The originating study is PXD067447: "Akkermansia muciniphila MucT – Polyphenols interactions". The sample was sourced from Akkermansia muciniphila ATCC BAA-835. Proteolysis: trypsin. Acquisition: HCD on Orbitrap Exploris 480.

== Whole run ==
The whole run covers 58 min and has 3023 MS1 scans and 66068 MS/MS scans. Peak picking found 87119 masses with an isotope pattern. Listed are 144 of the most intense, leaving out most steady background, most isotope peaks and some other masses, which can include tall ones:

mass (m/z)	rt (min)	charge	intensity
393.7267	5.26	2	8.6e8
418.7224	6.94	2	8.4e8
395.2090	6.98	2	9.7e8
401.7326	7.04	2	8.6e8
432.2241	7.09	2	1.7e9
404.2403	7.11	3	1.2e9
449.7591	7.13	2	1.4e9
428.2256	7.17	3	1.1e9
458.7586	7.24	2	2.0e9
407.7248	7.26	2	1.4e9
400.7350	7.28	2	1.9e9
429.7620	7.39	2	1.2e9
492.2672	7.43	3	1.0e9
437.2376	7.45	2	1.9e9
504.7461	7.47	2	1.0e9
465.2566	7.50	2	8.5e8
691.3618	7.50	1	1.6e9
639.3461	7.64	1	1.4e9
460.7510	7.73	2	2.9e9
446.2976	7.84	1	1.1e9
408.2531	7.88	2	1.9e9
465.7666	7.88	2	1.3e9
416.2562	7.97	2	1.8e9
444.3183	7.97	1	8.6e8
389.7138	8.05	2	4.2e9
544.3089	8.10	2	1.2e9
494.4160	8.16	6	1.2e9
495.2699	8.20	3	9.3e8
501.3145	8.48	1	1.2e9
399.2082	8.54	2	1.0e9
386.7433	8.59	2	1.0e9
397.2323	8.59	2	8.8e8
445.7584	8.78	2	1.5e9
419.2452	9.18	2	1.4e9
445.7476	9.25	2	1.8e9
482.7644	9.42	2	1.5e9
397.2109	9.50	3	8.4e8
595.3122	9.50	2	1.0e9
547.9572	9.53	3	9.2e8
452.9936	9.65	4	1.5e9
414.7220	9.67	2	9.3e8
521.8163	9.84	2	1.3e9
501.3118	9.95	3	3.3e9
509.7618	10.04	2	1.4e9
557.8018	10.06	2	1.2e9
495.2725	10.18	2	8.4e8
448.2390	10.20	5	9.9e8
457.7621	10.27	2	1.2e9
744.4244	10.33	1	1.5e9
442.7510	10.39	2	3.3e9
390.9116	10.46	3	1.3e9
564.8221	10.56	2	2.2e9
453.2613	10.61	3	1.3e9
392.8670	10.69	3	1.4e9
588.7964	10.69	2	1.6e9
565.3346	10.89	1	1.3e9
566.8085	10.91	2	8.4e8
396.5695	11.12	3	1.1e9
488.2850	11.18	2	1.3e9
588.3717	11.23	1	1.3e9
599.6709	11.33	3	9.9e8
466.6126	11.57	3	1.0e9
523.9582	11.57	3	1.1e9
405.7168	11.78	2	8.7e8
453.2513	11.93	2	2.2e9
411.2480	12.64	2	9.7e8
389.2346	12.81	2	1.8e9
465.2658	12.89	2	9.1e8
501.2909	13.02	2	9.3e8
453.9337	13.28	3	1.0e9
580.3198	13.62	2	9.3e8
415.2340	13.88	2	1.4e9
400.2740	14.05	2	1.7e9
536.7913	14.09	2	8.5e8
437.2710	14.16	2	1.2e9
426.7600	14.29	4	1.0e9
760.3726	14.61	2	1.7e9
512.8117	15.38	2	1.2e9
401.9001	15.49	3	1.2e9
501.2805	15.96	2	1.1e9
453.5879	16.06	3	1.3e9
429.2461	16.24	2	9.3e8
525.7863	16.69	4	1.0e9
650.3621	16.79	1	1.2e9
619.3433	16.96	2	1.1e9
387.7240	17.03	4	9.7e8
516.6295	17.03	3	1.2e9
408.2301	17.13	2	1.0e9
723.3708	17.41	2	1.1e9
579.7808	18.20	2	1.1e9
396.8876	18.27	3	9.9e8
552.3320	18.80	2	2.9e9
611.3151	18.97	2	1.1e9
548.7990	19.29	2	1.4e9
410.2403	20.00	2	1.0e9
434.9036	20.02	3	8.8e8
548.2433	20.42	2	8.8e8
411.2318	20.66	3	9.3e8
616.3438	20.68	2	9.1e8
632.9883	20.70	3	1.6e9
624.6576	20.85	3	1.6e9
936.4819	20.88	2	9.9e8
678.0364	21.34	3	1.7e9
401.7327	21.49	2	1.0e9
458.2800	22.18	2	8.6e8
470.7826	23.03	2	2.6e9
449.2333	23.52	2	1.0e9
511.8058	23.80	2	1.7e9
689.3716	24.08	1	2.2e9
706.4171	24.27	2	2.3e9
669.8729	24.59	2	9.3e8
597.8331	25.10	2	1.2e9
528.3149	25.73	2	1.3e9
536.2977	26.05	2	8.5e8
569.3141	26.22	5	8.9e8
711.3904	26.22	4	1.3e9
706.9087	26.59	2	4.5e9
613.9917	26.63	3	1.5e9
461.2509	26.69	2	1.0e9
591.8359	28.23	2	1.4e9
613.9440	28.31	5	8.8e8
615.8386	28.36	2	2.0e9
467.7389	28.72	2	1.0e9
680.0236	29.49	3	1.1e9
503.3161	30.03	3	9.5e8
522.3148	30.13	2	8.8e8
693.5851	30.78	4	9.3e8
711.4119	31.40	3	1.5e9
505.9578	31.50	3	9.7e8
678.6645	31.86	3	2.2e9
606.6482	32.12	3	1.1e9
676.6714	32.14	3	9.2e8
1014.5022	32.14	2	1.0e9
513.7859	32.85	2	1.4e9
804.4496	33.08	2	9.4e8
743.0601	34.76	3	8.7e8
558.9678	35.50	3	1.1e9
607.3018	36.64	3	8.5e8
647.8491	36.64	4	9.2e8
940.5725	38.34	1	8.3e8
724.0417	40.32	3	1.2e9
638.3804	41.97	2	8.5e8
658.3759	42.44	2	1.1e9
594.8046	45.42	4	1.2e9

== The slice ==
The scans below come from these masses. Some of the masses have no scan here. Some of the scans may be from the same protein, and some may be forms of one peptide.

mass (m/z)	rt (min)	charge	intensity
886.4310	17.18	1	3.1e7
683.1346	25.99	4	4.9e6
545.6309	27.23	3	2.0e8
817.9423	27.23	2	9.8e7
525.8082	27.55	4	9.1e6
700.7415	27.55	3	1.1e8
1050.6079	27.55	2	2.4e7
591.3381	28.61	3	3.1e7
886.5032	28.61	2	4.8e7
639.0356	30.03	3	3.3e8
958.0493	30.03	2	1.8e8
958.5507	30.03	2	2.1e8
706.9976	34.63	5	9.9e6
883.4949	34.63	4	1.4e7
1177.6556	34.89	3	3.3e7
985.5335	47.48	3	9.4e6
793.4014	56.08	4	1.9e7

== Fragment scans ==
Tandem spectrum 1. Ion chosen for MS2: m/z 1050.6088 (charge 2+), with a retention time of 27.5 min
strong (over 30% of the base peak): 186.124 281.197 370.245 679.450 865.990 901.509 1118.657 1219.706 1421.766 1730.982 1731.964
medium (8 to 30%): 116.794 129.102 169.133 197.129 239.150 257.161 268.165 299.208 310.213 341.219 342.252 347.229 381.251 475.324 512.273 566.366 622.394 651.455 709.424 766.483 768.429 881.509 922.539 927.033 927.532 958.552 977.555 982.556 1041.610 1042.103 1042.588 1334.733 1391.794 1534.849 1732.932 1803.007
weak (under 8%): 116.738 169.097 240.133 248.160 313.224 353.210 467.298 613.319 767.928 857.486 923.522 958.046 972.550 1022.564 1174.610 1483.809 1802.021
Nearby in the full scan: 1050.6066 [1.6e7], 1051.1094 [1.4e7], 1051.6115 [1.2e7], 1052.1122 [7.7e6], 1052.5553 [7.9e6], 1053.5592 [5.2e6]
Assignments: 129.102 -> y1-H2O, 169.097 -> b2-NH3, 169.133 -> PV-CO internal, 186.124 -> b2, 197.129 -> PV internal, 248.160 -> y2, 268.165 -> APV internal, 281.197 -> b3-H2O, 299.208 -> b3, 310.213 -> PVI internal, 313.224 -> KIA internal, 342.252 -> a4, 347.229 -> y3, 370.245 -> b4, 381.251 -> IAPV internal, 467.298 -> b5, 475.324 -> y4, 512.273 -> PVISD internal, 566.366 -> b6, 613.319 -> PVISDT internal, 622.394 -> y5, 651.455 -> a7, 679.450 -> b7, 709.424 -> y6, 766.483 -> b8, 767.928 -> y14^2, 768.429 -> y14^2 iso1, 865.990 -> y16^2, 881.509 -> b9, 901.509 -> y17^2, 922.539 -> y8, 927.033 -> b18^2, 927.532 -> b18^2 iso1, 958.046 -> y18^2, 958.552 -> y18^2 iso1, 977.555 -> b19^2, 982.556 -> b10, 1041.610 -> parent-H2O^2, 1042.103 -> parent-NH3^2, 1118.657 -> y10, 1219.706 -> y11, 1334.733 -> y12, 1391.794 -> b14, 1421.766 -> y13, 1534.849 -> y14, 1730.982 -> y16, 1802.021 -> y17
Interpretation: GKIAPVISDTPVNVSFKVTK
Match probability: 99%

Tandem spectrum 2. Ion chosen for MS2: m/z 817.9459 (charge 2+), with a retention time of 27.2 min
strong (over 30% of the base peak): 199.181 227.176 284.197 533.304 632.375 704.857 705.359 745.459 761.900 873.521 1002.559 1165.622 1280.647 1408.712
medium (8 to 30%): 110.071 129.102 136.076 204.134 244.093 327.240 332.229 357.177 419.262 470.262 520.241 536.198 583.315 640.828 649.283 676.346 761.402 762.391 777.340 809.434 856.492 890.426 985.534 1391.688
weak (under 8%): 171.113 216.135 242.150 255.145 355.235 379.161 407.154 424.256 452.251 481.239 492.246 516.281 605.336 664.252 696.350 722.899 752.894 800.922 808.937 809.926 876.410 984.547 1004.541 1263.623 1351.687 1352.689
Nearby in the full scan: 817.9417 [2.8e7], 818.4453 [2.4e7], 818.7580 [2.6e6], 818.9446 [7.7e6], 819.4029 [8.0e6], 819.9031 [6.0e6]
Assignments: 129.102 -> y1-H2O, 136.076 -> imm Y, 171.113 -> LG internal, 199.181 -> a2, 204.134 -> y2, 216.135 -> SK internal, 227.176 -> b2, 242.150 -> QL internal, 244.093 -> GAD internal, 284.197 -> b3, 327.240 -> a4, 332.229 -> y3, 355.235 -> b4, 357.177 -> LGAD internal, 407.154 -> GADY internal, 419.262 -> y4, 452.251 -> b5-H2O, 470.262 -> b5, 516.281 -> y5-NH3, 533.304 -> y5, 536.198 -> DYEQ internal, 583.315 -> y10^2, 632.375 -> y6, 640.828 -> y11^2, 676.346 -> y12^2, 696.350 -> y13-NH3^2, 704.857 -> y13^2, 705.359 -> y13^2 iso1, 745.459 -> y7, 761.402 -> y14^2, 761.900 -> y14^2 iso1, 808.937 -> parent-H2O^2, 809.434 -> parent-NH3^2, 856.492 -> y8-NH3, 873.521 -> y8, 890.426 -> b8, 984.547 -> y9-H2O, 985.534 -> y9-NH3, 1002.559 -> y9, 1165.622 -> y10, 1263.623 -> y11-NH3, 1280.647 -> y11, 1351.687 -> y12, 1352.689 -> y12 iso1, 1391.688 -> y13-NH3, 1408.712 -> y13
Interpretation: LLGADYEQLVNSKGK
Match probability: 99%

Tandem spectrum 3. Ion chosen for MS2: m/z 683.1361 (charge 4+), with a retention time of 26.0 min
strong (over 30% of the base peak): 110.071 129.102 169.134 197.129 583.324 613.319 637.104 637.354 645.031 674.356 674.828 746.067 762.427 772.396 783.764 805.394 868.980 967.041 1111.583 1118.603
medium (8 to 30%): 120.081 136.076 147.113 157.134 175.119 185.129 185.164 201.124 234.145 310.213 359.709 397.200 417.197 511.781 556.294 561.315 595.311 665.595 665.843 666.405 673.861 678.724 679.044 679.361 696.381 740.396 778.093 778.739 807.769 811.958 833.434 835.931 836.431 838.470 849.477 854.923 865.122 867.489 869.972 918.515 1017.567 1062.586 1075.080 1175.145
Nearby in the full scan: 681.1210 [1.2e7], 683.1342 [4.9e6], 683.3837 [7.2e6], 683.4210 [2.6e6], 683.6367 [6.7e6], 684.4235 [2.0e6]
Assignments: 120.081 -> imm F, 129.102 -> y1-H2O, 147.113 -> y1, 157.134 -> a2, 185.129 -> b2, 234.145 -> y2, 310.213 -> PVI internal, 359.709 -> y7^2, 417.197 -> ISDT internal, 613.319 -> PVISDT internal, 637.104 -> y24^4, 637.354 -> y24^4 iso1, 645.031 -> y18^3, 678.724 -> y19^3, 746.067 -> y21^3, 762.427 -> y14^2, 783.764 -> y22^3, 811.958 -> y15^2, 833.434 -> y8, 868.980 -> y16^2, 918.515 -> y17^2, 967.041 -> y18^2, 1017.567 -> y19^2, 1062.586 -> y10, 1075.080 -> y20^2, 1118.603 -> y21^2, 1175.145 -> y22^2
Interpretation: IAPVISDTPVNVSFKVTKDGKEAVSK
Match probability: 99%

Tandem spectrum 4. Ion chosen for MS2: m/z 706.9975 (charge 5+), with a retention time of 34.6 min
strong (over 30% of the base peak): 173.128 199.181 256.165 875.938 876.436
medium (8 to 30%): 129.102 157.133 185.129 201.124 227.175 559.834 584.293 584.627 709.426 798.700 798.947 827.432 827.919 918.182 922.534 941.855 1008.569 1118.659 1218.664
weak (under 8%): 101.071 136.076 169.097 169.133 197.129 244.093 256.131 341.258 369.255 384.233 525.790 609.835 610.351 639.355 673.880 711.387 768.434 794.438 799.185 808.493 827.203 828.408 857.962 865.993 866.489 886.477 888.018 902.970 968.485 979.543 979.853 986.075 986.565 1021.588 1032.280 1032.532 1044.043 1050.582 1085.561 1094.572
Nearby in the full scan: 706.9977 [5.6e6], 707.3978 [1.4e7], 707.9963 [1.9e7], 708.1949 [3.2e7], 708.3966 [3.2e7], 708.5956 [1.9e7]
Compared with scan 1, this peptide measures about 1430.75 Da heavier. The peaks in common include that scan's y6, y8, y10 and y16^2.
Assignments: 101.071 -> imm Q, 129.102 -> y1-H2O, 136.076 -> imm Y, 199.181 -> a2, 227.175 -> b2, 559.834 -> y10^2, 610.351 -> y11^2, 709.426 -> y6, 711.387 -> y13^2, 808.493 -> y7, 865.993 -> y16^2, 866.489 -> y16^2 iso1, 922.534 -> y8, 1085.561 -> b10-NH3, 1118.659 -> y10
Interpretation: LLGADYEQLVNSKGKIAPVISDTPVNVSFKVTK
Match probability: 90%

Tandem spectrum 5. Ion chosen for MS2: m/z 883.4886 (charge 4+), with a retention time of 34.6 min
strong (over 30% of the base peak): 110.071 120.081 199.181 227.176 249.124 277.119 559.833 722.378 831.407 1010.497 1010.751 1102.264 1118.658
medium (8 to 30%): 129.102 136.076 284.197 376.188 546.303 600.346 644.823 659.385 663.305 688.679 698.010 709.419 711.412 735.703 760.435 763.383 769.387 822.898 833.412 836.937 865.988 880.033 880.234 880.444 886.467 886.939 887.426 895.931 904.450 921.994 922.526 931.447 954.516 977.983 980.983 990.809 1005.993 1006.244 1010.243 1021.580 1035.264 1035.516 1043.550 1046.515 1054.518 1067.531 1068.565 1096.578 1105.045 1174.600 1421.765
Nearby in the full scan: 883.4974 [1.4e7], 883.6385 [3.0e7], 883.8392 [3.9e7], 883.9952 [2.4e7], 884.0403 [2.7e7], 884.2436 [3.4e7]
Same neutral mass as scan 4, in a different charge state and at about the same time. Shared peaks include scan 4's b2, y6, y10, y10^2 and y16^2.
Assignments: 120.081 -> imm F, 129.102 -> y1-H2O, 136.076 -> imm Y, 199.181 -> a2, 227.176 -> b2, 284.197 -> b3, 559.833 -> y10^2, 709.419 -> y6, 865.988 -> y16^2, 1102.264 -> y31^3, 1118.658 -> y10, 1421.765 -> y13
Interpretation: LLGADYEQLVNSKGKIAPVISDTPVNVSFKVTK
Match probability: 60%

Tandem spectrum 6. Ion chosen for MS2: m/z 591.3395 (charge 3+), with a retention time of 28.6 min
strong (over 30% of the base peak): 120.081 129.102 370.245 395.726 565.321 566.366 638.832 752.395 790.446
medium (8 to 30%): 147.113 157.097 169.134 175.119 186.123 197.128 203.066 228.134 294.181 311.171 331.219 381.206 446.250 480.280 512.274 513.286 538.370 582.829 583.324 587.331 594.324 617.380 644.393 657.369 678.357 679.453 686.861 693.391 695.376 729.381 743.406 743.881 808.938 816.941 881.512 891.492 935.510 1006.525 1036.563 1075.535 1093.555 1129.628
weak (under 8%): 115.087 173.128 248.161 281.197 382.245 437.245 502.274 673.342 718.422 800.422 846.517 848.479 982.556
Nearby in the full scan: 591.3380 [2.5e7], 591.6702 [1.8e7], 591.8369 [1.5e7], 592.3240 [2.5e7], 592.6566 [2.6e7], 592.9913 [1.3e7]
Against scan 1, the neutral mass is about 328.21 Da lighter. The peaks in common include that scan's b2, b4, b6, b7, b9 and b10. Moved by the same mass: that scan's y4 to 147.113 (y1 here), y5 to 294.181 (y2 here), y8 to 594.324 (y5 here), y10 to 790.446 (y7 here), y11 to 891.492 (y8 here).
Assignments: 120.081 -> imm F, 129.102 -> y1-H2O, 147.113 -> y1, 169.134 -> PV-CO internal, 186.123 -> b2, 197.128 -> PV internal, 203.066 -> SD internal, 281.197 -> b3-H2O, 294.181 -> y2, 311.171 -> PVN internal, 331.219 -> b7-H2O^2, 370.245 -> b4, 395.726 -> y7^2, 437.245 -> y8-H2O^2, 446.250 -> y8^2, 480.280 -> y4, 512.274 -> PVISD internal, 538.370 -> a6, 566.366 -> b6, 594.324 -> y5, 679.453 -> b7, 693.391 -> y6, 790.446 -> y7, 881.512 -> b9, 891.492 -> y8, 982.556 -> b10, 1006.525 -> y9, 1075.535 -> y10-H2O, 1093.555 -> y10
Interpretation: GKIAPVISDTPVNVSFK
Match probability: 99%

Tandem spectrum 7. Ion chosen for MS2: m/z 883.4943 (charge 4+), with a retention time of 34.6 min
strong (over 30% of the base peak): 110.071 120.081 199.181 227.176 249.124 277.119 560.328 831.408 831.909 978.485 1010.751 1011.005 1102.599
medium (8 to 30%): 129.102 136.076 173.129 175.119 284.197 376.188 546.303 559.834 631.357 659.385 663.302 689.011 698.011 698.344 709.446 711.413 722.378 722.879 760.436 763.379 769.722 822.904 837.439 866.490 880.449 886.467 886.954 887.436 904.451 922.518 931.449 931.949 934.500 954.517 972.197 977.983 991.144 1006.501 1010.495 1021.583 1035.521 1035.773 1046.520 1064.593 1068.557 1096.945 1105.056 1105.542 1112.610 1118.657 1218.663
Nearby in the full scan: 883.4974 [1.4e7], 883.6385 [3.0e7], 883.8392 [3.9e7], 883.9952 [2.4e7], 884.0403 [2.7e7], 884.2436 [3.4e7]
The same neutral mass as scan 4, in a different charge state and at about the same time. Recurring here: scan 4's b2, y10 and y10^2.
Assignments: 120.081 -> imm F, 129.102 -> y1-H2O, 136.076 -> imm Y, 199.181 -> a2, 227.176 -> b2, 284.197 -> b3, 559.834 -> y10^2, 1118.657 -> y10
Interpretation: LLGADYEQLVNSKGKIAPVISDTPVNVSFKVTK
Match probability: 60%

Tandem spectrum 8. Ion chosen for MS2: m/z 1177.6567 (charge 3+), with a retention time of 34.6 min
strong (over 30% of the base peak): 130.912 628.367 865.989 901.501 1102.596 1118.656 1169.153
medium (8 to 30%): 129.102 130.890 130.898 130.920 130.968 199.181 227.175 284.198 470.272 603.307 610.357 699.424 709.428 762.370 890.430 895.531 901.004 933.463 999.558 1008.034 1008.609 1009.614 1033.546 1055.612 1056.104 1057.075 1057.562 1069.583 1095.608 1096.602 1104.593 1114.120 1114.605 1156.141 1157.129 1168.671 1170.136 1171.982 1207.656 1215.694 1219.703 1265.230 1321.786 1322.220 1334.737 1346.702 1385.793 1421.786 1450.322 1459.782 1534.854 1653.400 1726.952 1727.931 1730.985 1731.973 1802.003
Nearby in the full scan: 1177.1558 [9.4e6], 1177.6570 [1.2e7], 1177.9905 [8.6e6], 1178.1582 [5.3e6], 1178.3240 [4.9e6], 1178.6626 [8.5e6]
The same neutral mass as scan 4, in a different charge state and at about the same time. Recurring here: that scan's b2, y6, y10, y11^2 and y16^2.
Assignments: 129.102 -> y1-H2O, 199.181 -> a2, 227.175 -> b2, 284.198 -> b3, 610.357 -> y11^2, 709.428 -> y6, 762.370 -> b7, 865.989 -> y16^2, 890.430 -> b8, 901.004 -> b17^2, 901.501 -> y17^2, 1055.612 -> b20^2, 1102.596 -> b10, 1118.656 -> y10, 1171.982 -> parent-NH3^3, 1219.703 -> y11, 1334.737 -> y12, 1421.786 -> y13, 1534.854 -> y14, 1730.985 -> y16, 1802.003 -> y17
Interpretation: LLGADYEQLVNSKGKIAPVISDTPVNVSFKVTK
Match probability: 90%
Probable co-eluting peptide: KLVEGTPAVILEAVSKDEANAAK, 2+, precursor 1177.15. Ions: 628.367 -> b6, 895.531 -> b9, 933.463 -> y9, 1008.609 -> b10, 1321.786 -> b13

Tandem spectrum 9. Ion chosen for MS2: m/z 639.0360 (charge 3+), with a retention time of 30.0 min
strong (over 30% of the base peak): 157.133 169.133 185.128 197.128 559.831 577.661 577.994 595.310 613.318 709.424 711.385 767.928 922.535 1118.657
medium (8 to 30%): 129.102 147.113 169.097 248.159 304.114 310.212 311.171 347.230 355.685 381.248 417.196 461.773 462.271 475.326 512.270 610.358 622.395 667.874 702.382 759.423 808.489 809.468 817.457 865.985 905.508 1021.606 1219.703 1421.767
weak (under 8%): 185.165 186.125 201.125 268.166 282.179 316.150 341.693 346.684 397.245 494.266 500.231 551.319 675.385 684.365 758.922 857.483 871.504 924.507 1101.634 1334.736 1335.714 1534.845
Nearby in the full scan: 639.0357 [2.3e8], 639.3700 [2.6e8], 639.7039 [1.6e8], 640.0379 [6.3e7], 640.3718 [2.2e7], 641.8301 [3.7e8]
Against scan 1, the neutral mass is about 185.12 Da lighter. Shared peaks include that scan's y8, y10, y11, y12, y13, y14, y14^2 and y16^2. Shifted by that mass: that scan's b4 to 185.128 (b2 here), b5 to 282.179 (b3 here), b6 to 381.248 (b4 here).
Assignments: 129.102 -> y1-H2O, 147.113 -> y1, 157.133 -> a2, 169.097 -> AP internal, 169.133 -> PV-CO internal, 185.128 -> b2, 197.128 -> PV internal, 201.125 -> IS internal, 248.159 -> y2, 268.166 -> APV internal, 282.179 -> b3, 304.114 -> SDT internal, 310.212 -> PVI internal, 311.171 -> PVN internal, 316.150 -> ISD internal, 347.230 -> y3, 381.248 -> b4, 397.245 -> PVIS internal, 417.196 -> ISDT internal, 461.773 -> y8^2, 462.271 -> VSFK internal, 475.326 -> y4, 512.270 -> PVISD internal, 551.319 -> y10-NH3^2, 559.831 -> y10^2, 577.661 -> y16^3, 577.994 -> y16^3 iso1, 610.358 -> y11^2, 613.318 -> PVISDT internal, 622.395 -> y5, 667.874 -> y12^2, 702.382 -> y13-H2O^2, 709.424 -> y6, 711.385 -> y13^2, 758.922 -> y14-H2O^2, 759.423 -> y14-NH3^2, 767.928 -> y14^2, 808.489 -> y7, 817.457 -> y15^2, 857.483 -> y16-NH3^2, 865.985 -> y16^2, 905.508 -> y8-NH3, 922.535 -> y8, 1021.606 -> y9, 1101.634 -> y10-NH3, 1118.657 -> y10, 1219.703 -> y11, 1334.736 -> y12, 1421.767 -> y13, 1534.845 -> y14
Interpretation: IAPVISDTPVNVSFKVTK
Match probability: 99%

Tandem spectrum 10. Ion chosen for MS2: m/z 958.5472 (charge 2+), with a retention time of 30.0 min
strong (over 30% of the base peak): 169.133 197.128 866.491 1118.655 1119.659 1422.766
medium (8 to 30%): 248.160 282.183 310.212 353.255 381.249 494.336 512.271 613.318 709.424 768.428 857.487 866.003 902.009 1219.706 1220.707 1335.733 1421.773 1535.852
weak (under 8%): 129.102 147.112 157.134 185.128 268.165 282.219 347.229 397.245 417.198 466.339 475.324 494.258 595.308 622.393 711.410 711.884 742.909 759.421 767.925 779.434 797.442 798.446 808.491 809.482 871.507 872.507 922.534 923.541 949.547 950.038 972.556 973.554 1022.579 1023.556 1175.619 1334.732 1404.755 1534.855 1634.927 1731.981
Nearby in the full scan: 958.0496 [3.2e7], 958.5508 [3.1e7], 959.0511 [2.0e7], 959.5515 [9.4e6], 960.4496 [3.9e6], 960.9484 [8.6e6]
Assignments: 129.102 -> y1-H2O, 147.112 -> y1, 157.134 -> a2, 169.133 -> PV-CO internal, 185.128 -> b2, 197.128 -> PV internal, 248.160 -> y2, 268.165 -> APV internal, 282.183 -> b3, 310.212 -> PVI internal, 347.229 -> y3, 353.255 -> a4, 381.249 -> b4, 397.245 -> PVIS internal, 417.198 -> ISDT internal, 466.339 -> a5, 475.324 -> y4, 494.336 -> b5, 512.271 -> PVISD internal, 613.318 -> PVISDT internal, 622.393 -> y5, 709.424 -> y6, 711.884 -> y13^2, 759.421 -> y14-H2O^2, 768.428 -> y14^2, 779.434 -> b8-H2O, 797.442 -> b8, 808.491 -> y7, 857.487 -> y16-H2O^2, 866.491 -> y16^2, 902.009 -> y17^2, 923.541 -> y8, 949.547 -> parent-H2O^2, 950.038 -> parent-NH3^2, 1022.579 -> y9, 1119.659 -> y10, 1220.707 -> y11, 1335.733 -> y12, 1404.755 -> y13-H2O, 1422.766 -> y13, 1535.852 -> y14, 1634.927 -> y15, 1731.981 -> y16
Interpretation: IAPVISDTPVN(+0.98)VSFKVTK
Match probability: 50%

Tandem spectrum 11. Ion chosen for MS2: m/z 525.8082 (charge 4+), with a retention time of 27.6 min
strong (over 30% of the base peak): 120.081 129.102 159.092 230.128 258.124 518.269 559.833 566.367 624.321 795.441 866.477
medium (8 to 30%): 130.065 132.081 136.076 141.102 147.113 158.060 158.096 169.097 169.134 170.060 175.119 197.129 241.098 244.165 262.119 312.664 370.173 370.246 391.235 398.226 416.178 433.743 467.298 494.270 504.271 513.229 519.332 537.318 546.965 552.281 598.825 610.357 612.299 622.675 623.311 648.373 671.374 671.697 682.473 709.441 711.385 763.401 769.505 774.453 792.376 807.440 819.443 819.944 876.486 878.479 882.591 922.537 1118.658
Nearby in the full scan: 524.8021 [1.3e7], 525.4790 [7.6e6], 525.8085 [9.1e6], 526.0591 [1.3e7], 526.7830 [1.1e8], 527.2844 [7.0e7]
The same neutral mass as scan 1, in a different charge state and at about the same time. Shared peaks include scan 1's b4, b5, b6, y8 and y10.
Assignments: 120.081 -> imm F, 129.102 -> y1-H2O, 141.102 -> b3-H2O^2, 147.113 -> y1, 169.097 -> b2-NH3, 370.246 -> b4, 467.298 -> b5, 559.833 -> y10^2, 566.367 -> b6, 610.357 -> y11^2, 711.385 -> y13^2, 922.537 -> y8, 1118.658 -> y10
Interpretation: GKIAPVISDTPVNVSFKVTK
Match probability: 90%
Probable co-eluting peptide: WAFEKFPK, 2+, precursor 526.78. Ions: 244.165 -> y2, 258.124 -> b2, 391.235 -> y3, 519.332 -> y4, 648.373 -> y5, 795.441 -> y6, 866.477 -> y7

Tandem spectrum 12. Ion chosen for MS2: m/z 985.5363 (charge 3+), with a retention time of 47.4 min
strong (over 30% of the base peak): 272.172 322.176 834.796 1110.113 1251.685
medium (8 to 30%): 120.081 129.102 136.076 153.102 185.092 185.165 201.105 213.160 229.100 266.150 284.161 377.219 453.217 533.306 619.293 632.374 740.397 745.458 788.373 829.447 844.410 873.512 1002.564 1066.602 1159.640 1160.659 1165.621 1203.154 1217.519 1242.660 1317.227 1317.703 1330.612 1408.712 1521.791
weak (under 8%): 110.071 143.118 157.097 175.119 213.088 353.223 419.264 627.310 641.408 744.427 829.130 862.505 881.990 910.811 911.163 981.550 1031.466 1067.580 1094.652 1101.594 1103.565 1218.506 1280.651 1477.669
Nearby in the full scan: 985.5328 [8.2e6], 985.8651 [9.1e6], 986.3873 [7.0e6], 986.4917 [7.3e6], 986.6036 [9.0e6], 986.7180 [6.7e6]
Relative to scan 2, this peptide measures about 1319.71 Da heavier. Shared peaks include scan 2's y5, y6, y7, y8, y9, y10, y11 and y13.
Assignments: 129.102 -> y1-H2O, 136.076 -> imm Y, 157.097 -> PS-CO internal, 185.092 -> PS internal, 185.165 -> LV-CO internal, 201.105 -> PM-CO internal, 213.160 -> LV internal, 229.100 -> PM internal, 266.150 -> PSV-H2O internal, 284.161 -> PSV internal, 322.176 -> b3, 419.264 -> y4, 453.217 -> b4, 533.306 -> y5, 619.293 -> b6-H2O, 632.374 -> y6, 745.458 -> y7, 829.447 -> b17-NH3^2, 873.512 -> y8, 881.990 -> y16^2, 1002.564 -> y9, 1066.602 -> y20^2, 1101.594 -> y21-NH3^2, 1110.113 -> y21^2, 1159.640 -> y22^2, 1165.621 -> y10, 1203.154 -> y23^2, 1251.685 -> y24^2, 1280.651 -> y11, 1408.712 -> y13, 1521.791 -> y14
Interpretation: (-17.03)-QLPMPSVSGAQIKLLGADYEQLVNSKGK
Match probability: 90%
Probable co-eluting peptide: GLLPLFLGENEPDALNCR, 2+, precursor 986.00. Ions: 175.119 -> y1, 641.408 -> b6, 788.373 -> y7, 1031.466 -> y9, 1217.519 -> y11, 1330.612 -> y12, 1477.669 -> y13

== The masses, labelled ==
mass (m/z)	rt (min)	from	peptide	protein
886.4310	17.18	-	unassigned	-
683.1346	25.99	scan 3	IAPVISDTPVNVSFKVTKDGKEAVSK	Amuc_2136
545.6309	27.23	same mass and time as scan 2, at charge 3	LLGADYEQLVNSKGK	Amuc_2136
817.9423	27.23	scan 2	LLGADYEQLVNSKGK	Amuc_2136
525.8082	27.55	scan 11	GKIAPVISDTPVNVSFKVTK	Amuc_2136
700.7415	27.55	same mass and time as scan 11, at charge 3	GKIAPVISDTPVNVSFKVTK	Amuc_2136
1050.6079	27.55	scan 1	GKIAPVISDTPVNVSFKVTK	Amuc_2136
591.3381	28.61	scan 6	GKIAPVISDTPVNVSFK	Amuc_2136
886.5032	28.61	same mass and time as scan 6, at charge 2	GKIAPVISDTPVNVSFK	Amuc_2136
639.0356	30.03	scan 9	IAPVISDTPVNVSFKVTK	Amuc_2136
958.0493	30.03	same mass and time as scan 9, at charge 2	IAPVISDTPVNVSFKVTK	Amuc_2136
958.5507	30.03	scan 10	IAPVISDTPVN(+0.98)VSFKVTK (only a guess)	Amuc_2136, if the peptide is right
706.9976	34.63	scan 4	LLGADYEQLVNSKGKIAPVISDTPVNVSFKVTK	Amuc_2136
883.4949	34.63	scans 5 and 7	LLGADYEQLVNSKGKIAPVISDTPVNVSFKVTK (uncertain)	Amuc_2136, if the peptide is right
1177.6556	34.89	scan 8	LLGADYEQLVNSKGKIAPVISDTPVNVSFKVTK	Amuc_2136
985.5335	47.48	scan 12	(-17.03)-QLPMPSVSGAQIKLLGADYEQLVNSKGK	Amuc_2136
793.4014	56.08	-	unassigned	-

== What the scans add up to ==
- Scans 1, 2, 3, 4, 6, 8, 9, 11 and 12: 7 peptides of Beta-hexosaminidase Amuc_2136 (Amuc_2136, B2UPR7). These scans cover residues 40-93 of its 756 residues. Scans 5, 7 and 10 may belong here too.